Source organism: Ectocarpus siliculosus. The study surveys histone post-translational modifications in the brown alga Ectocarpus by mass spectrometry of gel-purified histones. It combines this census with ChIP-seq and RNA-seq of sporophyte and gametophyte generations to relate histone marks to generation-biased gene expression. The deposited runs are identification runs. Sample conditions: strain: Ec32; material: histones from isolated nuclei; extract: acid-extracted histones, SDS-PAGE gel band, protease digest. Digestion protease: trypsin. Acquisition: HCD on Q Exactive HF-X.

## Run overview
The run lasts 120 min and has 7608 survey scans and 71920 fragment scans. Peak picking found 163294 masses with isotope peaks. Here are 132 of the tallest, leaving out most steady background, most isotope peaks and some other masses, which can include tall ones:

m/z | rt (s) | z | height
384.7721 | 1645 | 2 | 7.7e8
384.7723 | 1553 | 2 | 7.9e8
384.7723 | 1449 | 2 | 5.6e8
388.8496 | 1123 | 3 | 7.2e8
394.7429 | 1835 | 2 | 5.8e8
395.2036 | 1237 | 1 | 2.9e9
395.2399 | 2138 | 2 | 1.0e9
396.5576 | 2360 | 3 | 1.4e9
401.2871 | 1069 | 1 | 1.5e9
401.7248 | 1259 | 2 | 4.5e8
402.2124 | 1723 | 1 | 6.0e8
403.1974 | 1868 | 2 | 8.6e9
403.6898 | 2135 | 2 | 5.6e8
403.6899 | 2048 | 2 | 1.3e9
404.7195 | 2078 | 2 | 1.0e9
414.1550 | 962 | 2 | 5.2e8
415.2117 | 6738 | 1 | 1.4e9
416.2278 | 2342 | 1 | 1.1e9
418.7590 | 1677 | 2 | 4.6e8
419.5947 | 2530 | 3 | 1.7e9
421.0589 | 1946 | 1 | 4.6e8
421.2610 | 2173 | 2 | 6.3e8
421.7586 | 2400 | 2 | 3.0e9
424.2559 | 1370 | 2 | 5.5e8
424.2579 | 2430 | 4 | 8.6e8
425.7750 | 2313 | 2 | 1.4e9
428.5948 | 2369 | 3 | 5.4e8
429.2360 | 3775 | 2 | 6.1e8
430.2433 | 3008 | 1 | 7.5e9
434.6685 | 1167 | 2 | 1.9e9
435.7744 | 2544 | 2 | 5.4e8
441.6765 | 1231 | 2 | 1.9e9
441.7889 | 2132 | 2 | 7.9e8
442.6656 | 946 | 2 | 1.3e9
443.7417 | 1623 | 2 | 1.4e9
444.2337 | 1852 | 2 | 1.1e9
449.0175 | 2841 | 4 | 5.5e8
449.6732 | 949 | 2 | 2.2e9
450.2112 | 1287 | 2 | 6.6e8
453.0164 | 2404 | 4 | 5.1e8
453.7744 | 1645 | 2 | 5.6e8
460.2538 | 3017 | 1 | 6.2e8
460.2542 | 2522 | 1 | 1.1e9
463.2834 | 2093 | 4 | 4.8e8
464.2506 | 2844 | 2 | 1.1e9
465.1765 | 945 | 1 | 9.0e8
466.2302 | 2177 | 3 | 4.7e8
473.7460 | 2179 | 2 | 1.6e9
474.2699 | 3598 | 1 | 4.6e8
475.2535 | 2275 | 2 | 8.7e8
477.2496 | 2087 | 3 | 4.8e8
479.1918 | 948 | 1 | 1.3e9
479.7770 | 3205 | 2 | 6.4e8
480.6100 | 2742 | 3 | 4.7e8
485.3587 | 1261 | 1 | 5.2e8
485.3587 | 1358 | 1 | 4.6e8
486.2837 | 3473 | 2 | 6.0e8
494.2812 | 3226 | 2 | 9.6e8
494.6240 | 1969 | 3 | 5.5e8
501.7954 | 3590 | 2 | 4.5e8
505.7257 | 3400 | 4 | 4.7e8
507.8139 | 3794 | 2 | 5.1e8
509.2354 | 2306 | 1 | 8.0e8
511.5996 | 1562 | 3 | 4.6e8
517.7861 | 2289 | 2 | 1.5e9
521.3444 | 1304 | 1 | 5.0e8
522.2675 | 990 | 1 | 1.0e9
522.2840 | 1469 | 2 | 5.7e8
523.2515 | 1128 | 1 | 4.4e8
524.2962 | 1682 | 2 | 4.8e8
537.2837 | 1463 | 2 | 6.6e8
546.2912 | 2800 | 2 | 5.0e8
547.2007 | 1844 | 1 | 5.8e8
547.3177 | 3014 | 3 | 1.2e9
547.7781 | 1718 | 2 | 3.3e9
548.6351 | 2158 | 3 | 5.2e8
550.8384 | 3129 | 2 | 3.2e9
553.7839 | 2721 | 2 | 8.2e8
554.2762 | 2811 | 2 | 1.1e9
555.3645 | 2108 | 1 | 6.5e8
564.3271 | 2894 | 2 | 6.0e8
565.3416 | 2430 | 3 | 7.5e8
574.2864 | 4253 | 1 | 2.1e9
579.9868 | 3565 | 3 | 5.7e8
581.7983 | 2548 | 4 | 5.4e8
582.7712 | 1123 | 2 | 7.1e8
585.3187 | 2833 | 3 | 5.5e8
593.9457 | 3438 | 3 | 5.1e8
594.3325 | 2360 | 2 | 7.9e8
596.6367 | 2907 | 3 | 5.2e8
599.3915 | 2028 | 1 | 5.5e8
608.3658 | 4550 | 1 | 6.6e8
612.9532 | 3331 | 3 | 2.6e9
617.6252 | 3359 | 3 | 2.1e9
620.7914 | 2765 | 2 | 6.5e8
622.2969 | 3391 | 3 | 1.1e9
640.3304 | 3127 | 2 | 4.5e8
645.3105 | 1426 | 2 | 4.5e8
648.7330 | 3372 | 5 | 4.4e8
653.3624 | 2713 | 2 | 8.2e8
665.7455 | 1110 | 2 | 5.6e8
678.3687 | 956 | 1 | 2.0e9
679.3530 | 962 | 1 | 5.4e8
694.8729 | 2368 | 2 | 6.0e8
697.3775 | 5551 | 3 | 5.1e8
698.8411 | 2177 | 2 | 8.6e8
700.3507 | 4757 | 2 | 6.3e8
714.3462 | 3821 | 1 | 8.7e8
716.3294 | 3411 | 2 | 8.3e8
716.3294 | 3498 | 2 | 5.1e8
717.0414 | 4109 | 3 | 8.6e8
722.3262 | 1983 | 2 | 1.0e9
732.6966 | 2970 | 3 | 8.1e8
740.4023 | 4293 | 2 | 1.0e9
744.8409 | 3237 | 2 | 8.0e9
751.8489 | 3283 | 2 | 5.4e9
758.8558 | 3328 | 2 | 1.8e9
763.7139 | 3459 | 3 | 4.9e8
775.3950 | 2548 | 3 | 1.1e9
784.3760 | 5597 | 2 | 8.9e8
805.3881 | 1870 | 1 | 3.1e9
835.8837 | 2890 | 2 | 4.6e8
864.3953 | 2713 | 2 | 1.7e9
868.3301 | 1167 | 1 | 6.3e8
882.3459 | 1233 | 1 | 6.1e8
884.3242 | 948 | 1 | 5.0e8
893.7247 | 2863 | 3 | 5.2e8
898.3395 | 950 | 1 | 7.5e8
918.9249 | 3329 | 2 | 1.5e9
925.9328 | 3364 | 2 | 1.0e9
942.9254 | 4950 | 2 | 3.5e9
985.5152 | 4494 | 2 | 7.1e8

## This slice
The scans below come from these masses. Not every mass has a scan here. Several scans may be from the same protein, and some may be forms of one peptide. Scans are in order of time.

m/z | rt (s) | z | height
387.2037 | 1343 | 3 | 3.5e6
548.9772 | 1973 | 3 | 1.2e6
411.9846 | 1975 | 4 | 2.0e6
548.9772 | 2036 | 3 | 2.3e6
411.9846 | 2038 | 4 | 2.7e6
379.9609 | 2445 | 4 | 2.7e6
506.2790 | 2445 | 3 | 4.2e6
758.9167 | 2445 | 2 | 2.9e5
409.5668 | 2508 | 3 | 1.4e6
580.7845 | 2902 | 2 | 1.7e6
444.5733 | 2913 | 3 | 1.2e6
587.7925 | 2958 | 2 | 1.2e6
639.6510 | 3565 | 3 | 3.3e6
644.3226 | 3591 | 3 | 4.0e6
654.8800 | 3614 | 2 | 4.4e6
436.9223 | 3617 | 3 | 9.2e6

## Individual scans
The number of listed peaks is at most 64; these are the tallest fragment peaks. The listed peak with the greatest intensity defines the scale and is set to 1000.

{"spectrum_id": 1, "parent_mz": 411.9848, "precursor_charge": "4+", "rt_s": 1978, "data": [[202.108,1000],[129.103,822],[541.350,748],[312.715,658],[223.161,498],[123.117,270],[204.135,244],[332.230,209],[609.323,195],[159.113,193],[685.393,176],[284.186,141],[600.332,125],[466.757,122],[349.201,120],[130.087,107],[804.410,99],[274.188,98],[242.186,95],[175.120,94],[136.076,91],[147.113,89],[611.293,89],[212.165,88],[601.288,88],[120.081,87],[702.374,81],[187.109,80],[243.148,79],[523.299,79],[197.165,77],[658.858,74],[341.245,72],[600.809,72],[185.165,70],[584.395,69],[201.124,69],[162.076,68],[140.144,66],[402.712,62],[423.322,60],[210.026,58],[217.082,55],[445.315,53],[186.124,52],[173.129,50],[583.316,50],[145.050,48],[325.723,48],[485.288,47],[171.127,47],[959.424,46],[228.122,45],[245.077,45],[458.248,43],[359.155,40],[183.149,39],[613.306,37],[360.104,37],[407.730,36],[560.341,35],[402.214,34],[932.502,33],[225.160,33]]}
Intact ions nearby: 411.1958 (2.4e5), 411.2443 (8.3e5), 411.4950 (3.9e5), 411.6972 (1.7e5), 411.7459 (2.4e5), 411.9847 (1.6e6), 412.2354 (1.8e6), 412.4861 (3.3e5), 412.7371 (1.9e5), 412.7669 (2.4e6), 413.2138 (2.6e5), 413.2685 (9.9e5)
Proposed peptide: KLSVGDLKDEDLKGK (prob. 99%)
Source protein: Phosphoglycerate kinase (Esi_0151_0005, D8LFP9)
Peak labels:
129.103: y1-H2O
130.087: y1-NH3
147.113: y1
186.124: y2-H2O
187.109: y2-NH3
204.135: y2
223.161: y4++
225.160: b2-NH3
242.186: b2
332.230: y3
349.201: y9+++
359.155: int SVGD
360.104: int DED
402.712: y7++
407.730: prec-NH3++++
445.315: y4
458.248: y8-NH3++
466.757: y8++
523.299: y9++
560.341: y5
600.332: b6
600.809: b11++
609.323: y11++
658.858: y12++
702.374: y13++
804.410: y7
932.502: y8

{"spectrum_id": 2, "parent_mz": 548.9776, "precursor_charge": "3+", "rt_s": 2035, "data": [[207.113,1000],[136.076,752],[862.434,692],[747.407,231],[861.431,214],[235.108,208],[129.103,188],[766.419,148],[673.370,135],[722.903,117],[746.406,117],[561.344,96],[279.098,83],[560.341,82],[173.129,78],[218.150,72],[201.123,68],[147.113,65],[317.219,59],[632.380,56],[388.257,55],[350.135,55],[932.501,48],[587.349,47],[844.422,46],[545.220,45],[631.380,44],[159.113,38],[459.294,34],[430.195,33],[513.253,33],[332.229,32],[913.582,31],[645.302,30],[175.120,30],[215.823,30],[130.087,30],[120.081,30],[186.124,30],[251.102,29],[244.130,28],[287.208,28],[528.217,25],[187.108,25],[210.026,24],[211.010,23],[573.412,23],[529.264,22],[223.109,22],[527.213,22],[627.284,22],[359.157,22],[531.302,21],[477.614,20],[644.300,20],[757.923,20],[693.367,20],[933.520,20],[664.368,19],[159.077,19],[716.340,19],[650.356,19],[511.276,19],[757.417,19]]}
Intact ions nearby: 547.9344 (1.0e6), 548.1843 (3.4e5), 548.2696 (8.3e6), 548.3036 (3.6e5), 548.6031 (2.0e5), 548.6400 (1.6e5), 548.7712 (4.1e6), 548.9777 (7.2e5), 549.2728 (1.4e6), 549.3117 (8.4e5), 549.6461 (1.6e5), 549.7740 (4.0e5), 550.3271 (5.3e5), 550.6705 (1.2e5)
Proposed peptide: LSVGDLKDEDLKGKK (prob. 90%)
Source protein: Phosphoglycerate kinase (Esi_0151_0005, D8LFP9)
Peak labels:
129.103: y1-H2O
130.087: y1-NH3
147.113: y1
173.129: a2
201.123: b2
287.208: y5++
332.229: y3
573.412: y5
587.349: y10++
664.368: y12-H2O++
673.370: y12++
722.903: y13++
757.417: y14-H2O++
757.923: y14-H2O++ 13C
766.419: y14++
932.501: y8
Probable second peptide in the scan: AYDNATAAVAK [z=2] - y2 218.150, b2 235.108, y3 317.219, b3 350.135, y4 388.257, y5 459.294, y6 560.341, y7 631.380

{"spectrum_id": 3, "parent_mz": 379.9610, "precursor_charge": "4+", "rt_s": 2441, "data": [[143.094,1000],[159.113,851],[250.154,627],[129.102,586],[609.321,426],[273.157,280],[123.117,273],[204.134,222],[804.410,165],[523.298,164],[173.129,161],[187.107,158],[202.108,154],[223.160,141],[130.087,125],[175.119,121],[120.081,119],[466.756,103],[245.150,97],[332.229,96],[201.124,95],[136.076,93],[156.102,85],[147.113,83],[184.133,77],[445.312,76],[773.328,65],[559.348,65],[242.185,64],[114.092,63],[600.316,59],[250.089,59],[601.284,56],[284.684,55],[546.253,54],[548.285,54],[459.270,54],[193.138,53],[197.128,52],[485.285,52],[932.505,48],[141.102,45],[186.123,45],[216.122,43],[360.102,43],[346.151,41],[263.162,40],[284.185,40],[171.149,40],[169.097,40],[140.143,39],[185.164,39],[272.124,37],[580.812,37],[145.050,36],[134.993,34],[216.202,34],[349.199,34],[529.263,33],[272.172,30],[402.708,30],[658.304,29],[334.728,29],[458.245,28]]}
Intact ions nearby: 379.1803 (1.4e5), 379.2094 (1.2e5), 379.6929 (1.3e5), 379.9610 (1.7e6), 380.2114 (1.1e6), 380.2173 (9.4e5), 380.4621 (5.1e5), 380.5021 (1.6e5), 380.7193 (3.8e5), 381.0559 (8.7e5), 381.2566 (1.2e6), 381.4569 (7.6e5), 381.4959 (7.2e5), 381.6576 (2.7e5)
Relative to scan 1, the neutral mass is about 128.10 Da lighter. The peaks in common include scan 1's y4++, y7, y7++, y8, y8++, y9++, y9+++ and y11++.
Proposed peptide: LSVGDLKDEDLKGK (prob. 99%)
Source protein: Phosphoglycerate kinase (Esi_0151_0005, D8LFP9)
Peak labels:
129.102: y1-H2O
130.087: y1-NH3
147.113: y1
173.129: a2
186.123: y2-H2O
187.107: y2-NH3
201.124: b2
204.134: y2
223.160: y4++
272.124: int VGD
332.229: y3
349.199: y9+++
360.102: int DED
402.708: y7++
445.312: y4
458.245: y8-NH3++
466.756: y8++
523.298: y9++
580.812: y10++
600.316: y11-H2O++
609.321: y11++
804.410: y7
932.505: y8

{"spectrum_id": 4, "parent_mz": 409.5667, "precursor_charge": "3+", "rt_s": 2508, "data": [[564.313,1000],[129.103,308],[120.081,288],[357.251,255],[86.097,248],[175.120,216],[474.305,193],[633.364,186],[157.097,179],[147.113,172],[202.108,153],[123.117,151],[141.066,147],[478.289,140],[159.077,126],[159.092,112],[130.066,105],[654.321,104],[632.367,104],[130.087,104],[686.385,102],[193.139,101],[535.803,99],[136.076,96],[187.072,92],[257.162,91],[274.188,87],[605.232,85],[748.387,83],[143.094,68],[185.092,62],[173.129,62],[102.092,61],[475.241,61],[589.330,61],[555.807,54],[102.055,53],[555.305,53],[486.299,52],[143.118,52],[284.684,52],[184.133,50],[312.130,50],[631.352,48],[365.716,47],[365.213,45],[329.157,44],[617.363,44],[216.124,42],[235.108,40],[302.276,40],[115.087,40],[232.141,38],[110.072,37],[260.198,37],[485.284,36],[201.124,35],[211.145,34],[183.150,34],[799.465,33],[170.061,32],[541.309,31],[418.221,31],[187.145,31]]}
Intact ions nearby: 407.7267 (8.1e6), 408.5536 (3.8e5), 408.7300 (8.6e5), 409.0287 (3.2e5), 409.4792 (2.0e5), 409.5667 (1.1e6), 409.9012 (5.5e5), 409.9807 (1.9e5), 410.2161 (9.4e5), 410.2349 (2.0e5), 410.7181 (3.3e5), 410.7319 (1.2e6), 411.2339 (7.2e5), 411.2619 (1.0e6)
Proposed peptide: VGDRLPDSIVR (prob. 99%)
Source protein: Thioredoxin domain-containing protein (Esi_0130_0046, D7FJA5)
Peak labels:
86.097: Imm-L/I
129.103: a2
157.097: b2
173.129: int SI-CO
175.120: y1
183.150: int LP-CO
201.124: int SI
211.145: int LP
257.162: y2-NH3
274.188: y2
329.157: int GDR
474.305: y4
478.289: y8++
535.803: y9++
541.309: b5
555.305: y10-H2O++
555.807: y10-H2O++ 13C
564.313: y10++
589.330: y5
686.385: y6
799.465: y7

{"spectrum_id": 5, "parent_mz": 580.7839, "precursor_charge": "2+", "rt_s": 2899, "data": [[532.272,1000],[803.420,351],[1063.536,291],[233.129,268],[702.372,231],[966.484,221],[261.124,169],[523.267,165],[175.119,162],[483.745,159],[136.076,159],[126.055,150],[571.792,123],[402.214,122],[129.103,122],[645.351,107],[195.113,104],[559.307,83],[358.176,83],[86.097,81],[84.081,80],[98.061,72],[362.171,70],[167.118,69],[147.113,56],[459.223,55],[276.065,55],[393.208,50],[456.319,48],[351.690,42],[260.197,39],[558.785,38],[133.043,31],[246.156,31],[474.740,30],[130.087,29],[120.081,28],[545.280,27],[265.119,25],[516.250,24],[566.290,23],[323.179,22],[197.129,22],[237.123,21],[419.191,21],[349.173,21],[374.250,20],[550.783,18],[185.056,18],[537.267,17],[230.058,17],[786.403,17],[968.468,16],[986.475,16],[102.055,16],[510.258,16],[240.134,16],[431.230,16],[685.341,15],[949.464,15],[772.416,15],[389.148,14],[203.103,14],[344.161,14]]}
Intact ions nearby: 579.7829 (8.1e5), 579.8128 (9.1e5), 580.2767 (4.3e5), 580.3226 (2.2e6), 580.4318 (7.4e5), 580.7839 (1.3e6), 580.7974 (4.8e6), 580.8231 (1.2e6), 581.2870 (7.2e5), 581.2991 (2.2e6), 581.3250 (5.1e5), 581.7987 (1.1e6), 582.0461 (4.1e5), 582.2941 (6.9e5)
Proposed peptide: C[Carbamidomethyl]DLNVPLSDK (prob. 90%)
Source protein: Phosphoglycerate kinase (Esi_0151_0005, D8LFP9)
Peak labels:
84.081: Imm-K-NH3
86.097: Imm-L/I
129.103: y1-H2O
130.087: y1-NH3
133.043: a1
147.113: y1
276.065: b2
349.173: y3
389.148: b3
559.307: y5
772.416: y7

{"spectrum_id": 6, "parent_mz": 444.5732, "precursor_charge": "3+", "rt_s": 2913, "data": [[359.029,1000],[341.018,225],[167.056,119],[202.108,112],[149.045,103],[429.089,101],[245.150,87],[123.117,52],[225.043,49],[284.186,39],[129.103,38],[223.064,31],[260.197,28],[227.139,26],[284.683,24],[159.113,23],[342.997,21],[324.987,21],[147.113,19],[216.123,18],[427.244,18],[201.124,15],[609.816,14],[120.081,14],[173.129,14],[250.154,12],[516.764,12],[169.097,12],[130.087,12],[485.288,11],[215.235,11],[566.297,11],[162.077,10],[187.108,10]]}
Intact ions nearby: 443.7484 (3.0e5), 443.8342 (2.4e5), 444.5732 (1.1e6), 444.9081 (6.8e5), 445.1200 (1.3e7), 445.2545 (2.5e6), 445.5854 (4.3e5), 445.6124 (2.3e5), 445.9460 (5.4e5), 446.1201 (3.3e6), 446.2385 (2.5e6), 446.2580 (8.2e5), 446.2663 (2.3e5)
Compared with scan 3, this peptide measures about 185.12 Da lighter. The peaks in common include that scan's b2 and y1. Shifted by that mass, divided by the ion's charge: scan 3's y4 to 260.197 (y2 here), y11++ to 516.764 (y9++ here).
Proposed peptide: LSVGDLKDEDLK (prob. 90%)
Source protein: Phosphoglycerate kinase (Esi_0151_0005, D8LFP9)
Peak labels:
129.103: y1-H2O
130.087: y1-NH3
147.113: y1
173.129: a2
201.124: b2
260.197: y2
516.764: y9++
566.297: y10++
609.816: y11++

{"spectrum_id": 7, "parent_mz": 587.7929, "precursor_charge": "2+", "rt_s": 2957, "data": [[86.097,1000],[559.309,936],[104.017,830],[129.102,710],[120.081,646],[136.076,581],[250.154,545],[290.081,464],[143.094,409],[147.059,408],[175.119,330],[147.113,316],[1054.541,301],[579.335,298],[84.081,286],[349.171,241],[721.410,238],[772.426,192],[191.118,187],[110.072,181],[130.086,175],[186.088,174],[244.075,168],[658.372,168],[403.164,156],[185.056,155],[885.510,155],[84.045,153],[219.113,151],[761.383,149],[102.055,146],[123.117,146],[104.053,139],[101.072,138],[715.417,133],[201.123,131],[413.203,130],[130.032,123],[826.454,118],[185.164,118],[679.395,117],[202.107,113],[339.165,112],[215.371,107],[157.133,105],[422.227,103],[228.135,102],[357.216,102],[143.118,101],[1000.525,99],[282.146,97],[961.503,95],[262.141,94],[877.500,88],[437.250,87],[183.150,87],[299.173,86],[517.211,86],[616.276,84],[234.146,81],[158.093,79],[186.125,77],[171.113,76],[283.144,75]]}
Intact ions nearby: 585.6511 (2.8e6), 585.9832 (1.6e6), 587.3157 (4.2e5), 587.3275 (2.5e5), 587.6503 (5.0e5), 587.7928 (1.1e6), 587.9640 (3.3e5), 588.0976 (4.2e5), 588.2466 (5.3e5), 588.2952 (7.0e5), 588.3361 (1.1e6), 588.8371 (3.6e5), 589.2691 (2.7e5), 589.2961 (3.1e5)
Compared with scan 5, this peptide measures about 14.02 Da heavier. Shared peaks include scan 5's y1, y3, y5 and y7. Moved by the same mass: scan 5's b2 to 290.081, b3 to 403.164.
Proposed peptide: C[Propionamide]DLNVPLSDK (prob. 90%)
Source protein: Phosphoglycerate kinase (Esi_0151_0005, D8LFP9)
Peak labels:
84.081: Imm-K-NH3
86.097: Imm-L/I
129.102: y1-H2O
130.086: y1-NH3
147.059: a1
147.113: y1
262.141: y2
290.081: b2
349.171: y3
403.164: b3
413.203: int PLSD
517.211: b4
559.309: y5
616.276: b5
658.372: y6
772.426: y7
885.510: y8
1000.525: y9

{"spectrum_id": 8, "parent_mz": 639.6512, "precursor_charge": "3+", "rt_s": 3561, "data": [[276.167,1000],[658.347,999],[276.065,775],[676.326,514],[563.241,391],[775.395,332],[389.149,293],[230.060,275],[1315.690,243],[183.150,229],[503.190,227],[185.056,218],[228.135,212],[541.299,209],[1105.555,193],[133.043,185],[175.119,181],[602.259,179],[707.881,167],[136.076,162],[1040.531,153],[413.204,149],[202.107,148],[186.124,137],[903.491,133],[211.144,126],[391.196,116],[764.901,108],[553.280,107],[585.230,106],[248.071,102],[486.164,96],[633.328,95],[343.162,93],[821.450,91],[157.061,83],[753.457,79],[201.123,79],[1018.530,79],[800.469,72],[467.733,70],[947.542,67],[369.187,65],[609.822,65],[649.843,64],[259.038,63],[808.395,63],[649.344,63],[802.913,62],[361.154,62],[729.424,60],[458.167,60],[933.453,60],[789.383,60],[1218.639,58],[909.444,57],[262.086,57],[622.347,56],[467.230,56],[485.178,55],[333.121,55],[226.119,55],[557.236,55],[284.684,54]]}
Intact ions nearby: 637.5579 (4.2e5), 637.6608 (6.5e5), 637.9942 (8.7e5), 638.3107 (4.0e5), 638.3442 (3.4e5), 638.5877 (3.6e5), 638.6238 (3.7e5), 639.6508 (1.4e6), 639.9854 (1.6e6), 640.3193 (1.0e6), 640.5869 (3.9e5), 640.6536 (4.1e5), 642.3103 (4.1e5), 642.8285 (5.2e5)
Compared with scan 5, the neutral mass is about 756.38 Da heavier. The peaks in common include scan 5's b2 and b3. Moved by the same mass: scan 5's y1 to 903.491 (y8 here), y3 to 1105.555 (y10 here), y5 to 1315.690 (y12 here).
Proposed peptide: C[Carbamidomethyl]DLNVPLSDKVIGDDTR (prob. 99%)
Source protein: Phosphoglycerate kinase (Esi_0151_0005, D8LFP9)
Peak labels:
133.043: a1
175.119: y1
183.150: int PL-CO
201.123: int LS
211.144: int PL
228.135: int LN
248.071: a2
276.065: b2
276.167: y2
343.162: int DLN
361.154: a3
389.149: b3
391.196: y3
413.204: int PLSD
485.178: b4-H2O
486.164: b4-NH3
503.190: b4
541.299: int PLSDK
553.280: y10++
563.241: y5
585.230: b5-NH3
602.259: b5
609.822: y11++
649.344: y12-H2O++
649.843: y12-NH3++
658.347: y12++
676.326: y6
707.881: y13++
764.901: y14++
775.395: y7
821.450: y15++
903.491: y8
1018.530: y9
1105.555: y10
1218.639: y11
1315.690: y12

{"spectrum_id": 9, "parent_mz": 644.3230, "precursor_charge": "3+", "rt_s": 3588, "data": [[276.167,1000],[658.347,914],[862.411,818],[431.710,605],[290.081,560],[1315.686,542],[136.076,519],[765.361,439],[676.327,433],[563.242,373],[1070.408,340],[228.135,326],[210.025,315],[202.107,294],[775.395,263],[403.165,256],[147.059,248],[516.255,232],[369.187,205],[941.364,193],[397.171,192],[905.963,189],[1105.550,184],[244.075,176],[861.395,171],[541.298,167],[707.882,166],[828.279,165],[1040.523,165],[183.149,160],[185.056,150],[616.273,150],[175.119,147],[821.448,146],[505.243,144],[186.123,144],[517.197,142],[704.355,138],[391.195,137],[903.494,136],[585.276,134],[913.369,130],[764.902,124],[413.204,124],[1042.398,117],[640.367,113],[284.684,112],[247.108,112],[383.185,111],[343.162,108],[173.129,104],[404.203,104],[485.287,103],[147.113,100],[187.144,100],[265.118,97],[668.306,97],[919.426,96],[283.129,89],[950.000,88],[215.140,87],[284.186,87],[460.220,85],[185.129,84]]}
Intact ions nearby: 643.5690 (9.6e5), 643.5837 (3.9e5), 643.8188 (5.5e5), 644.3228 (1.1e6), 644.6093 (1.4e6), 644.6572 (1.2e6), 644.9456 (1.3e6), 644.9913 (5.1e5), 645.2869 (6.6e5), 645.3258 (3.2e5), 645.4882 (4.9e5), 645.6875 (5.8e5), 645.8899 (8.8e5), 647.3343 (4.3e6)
Against scan 8, the neutral mass is about 14.02 Da heavier. The peaks in common include scan 8's y7, y8, y10, y12, y12++, y13++, y14++ and y15++. Shifted by that mass: that scan's b2 to 290.081, b3 to 403.165, b5 to 616.273.
Proposed peptide: C[Propionamide]DLNVPLSDKVIGDDTR (prob. 75%); or none of these (prob. 25%)
Source protein: Phosphoglycerate kinase (Esi_0151_0005, D8LFP9), if the peptide is right
Peak labels:
147.059: a1
175.119: y1
228.135: int LN
276.167: y2
290.081: b2
343.162: int DLN
391.195: y3
403.165: b3
413.204: int PLSD
541.298: int PLSDK
563.242: y5
616.273: b5
640.367: int PLSDKV
658.347: y12++
676.327: y6
707.882: y13++
764.902: y14++
775.395: y7
821.448: y15++
903.494: y8
1105.550: y10
1315.686: y12

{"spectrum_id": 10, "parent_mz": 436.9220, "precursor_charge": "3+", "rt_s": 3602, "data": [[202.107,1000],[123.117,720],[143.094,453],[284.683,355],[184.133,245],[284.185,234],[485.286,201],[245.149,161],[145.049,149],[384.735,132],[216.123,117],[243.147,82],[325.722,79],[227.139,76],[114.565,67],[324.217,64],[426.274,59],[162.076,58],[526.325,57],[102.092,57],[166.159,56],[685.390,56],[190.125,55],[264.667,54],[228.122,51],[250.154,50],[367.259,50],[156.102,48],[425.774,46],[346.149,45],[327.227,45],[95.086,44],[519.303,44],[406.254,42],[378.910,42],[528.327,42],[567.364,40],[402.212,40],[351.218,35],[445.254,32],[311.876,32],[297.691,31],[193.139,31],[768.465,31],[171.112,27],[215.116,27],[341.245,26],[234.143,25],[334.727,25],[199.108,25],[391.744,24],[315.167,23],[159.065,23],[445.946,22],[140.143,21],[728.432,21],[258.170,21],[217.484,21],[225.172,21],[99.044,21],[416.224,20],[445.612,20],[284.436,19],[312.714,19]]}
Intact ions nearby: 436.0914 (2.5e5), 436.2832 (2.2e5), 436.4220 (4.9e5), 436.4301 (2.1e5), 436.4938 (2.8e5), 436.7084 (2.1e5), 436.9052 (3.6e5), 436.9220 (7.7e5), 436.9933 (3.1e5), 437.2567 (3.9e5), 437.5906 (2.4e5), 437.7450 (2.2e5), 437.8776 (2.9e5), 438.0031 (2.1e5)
Proposed peptide: ASIPTIEHLLSK (prob. 60%); or none of these (prob. 40%)
Source protein: Phosphoglycerate kinase (Esi_0151_0005, D8LFP9), if the peptide is right
Peak labels:
234.143: y2
416.224: b8-H2O++
519.303: y9++

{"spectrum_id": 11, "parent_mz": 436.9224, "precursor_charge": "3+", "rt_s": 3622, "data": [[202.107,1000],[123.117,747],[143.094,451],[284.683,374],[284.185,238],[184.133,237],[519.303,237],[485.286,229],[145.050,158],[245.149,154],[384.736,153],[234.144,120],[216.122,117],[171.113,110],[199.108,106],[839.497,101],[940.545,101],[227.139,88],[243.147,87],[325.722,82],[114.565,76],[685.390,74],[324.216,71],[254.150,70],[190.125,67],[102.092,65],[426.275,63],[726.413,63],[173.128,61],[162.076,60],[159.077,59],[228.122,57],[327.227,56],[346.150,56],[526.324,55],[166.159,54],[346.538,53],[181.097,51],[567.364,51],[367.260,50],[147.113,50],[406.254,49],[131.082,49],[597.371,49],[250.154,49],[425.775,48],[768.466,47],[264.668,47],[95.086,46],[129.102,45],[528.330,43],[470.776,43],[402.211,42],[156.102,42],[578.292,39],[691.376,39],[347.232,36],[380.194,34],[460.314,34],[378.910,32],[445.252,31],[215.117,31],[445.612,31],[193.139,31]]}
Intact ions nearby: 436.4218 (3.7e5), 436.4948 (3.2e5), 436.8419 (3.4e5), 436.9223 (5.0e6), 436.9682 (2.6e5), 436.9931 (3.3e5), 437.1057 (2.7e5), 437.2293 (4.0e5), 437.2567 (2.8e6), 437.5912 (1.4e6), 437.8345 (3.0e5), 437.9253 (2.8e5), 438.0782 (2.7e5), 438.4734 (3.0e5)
Proposed peptide: ASIPTIEHLLSK (prob. 90%)
Source protein: Phosphoglycerate kinase (Esi_0151_0005, D8LFP9)
Peak labels:
129.102: y1-H2O
131.082: a2
147.113: y1
159.077: b2
234.144: y2
254.150: b3-H2O
346.538: y9+++
347.232: y3
460.314: y4
470.776: y8++
519.303: y9++
597.371: y5
726.413: y6
839.497: y7
940.545: y8

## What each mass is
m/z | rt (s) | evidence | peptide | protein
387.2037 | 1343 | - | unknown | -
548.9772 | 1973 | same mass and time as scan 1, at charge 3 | KLSVGDLKDEDLKGK | Phosphoglycerate kinase (D8LFP9)
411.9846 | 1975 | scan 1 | KLSVGDLKDEDLKGK | Phosphoglycerate kinase (D8LFP9)
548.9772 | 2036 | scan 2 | LSVGDLKDEDLKGKK | Phosphoglycerate kinase (D8LFP9)
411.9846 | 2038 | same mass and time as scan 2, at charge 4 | LSVGDLKDEDLKGKK | Phosphoglycerate kinase (D8LFP9)
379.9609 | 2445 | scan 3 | LSVGDLKDEDLKGK | Phosphoglycerate kinase (D8LFP9)
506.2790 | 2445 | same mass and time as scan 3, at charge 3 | LSVGDLKDEDLKGK | Phosphoglycerate kinase (D8LFP9)
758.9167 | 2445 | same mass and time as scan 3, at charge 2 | LSVGDLKDEDLKGK | Phosphoglycerate kinase (D8LFP9)
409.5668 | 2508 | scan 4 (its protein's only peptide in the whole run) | VGDRLPDSIVR | Thioredoxin domain-containing protein (D7FJA5) (rests on one peptide)
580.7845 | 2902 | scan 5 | C[Carbamidomethyl]DLNVPLSDK | Phosphoglycerate kinase (D8LFP9)
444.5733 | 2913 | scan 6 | LSVGDLKDEDLK | Phosphoglycerate kinase (D8LFP9)
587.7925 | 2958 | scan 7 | C[Propionamide]DLNVPLSDK | Phosphoglycerate kinase (D8LFP9)
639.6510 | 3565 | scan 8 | C[Carbamidomethyl]DLNVPLSDKVIGDDTR | Phosphoglycerate kinase (D8LFP9)
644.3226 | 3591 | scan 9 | C[Propionamide]DLNVPLSDKVIGDDTR (uncertain) | Phosphoglycerate kinase (D8LFP9), if the peptide is right
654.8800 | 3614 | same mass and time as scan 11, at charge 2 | ASIPTIEHLLSK | Phosphoglycerate kinase (D8LFP9)
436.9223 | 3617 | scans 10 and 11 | ASIPTIEHLLSK | Phosphoglycerate kinase (D8LFP9)

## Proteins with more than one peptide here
- Scans 1, 2, 3, 5, 6, 7, 8 and 11: 7 peptides of Phosphoglycerate kinase (Esi_0151_0005, D8LFP9). These scans cover residues 47-62, 67-83 and 86-97 of its 444 residues. Scans 9 and 10 may belong here too.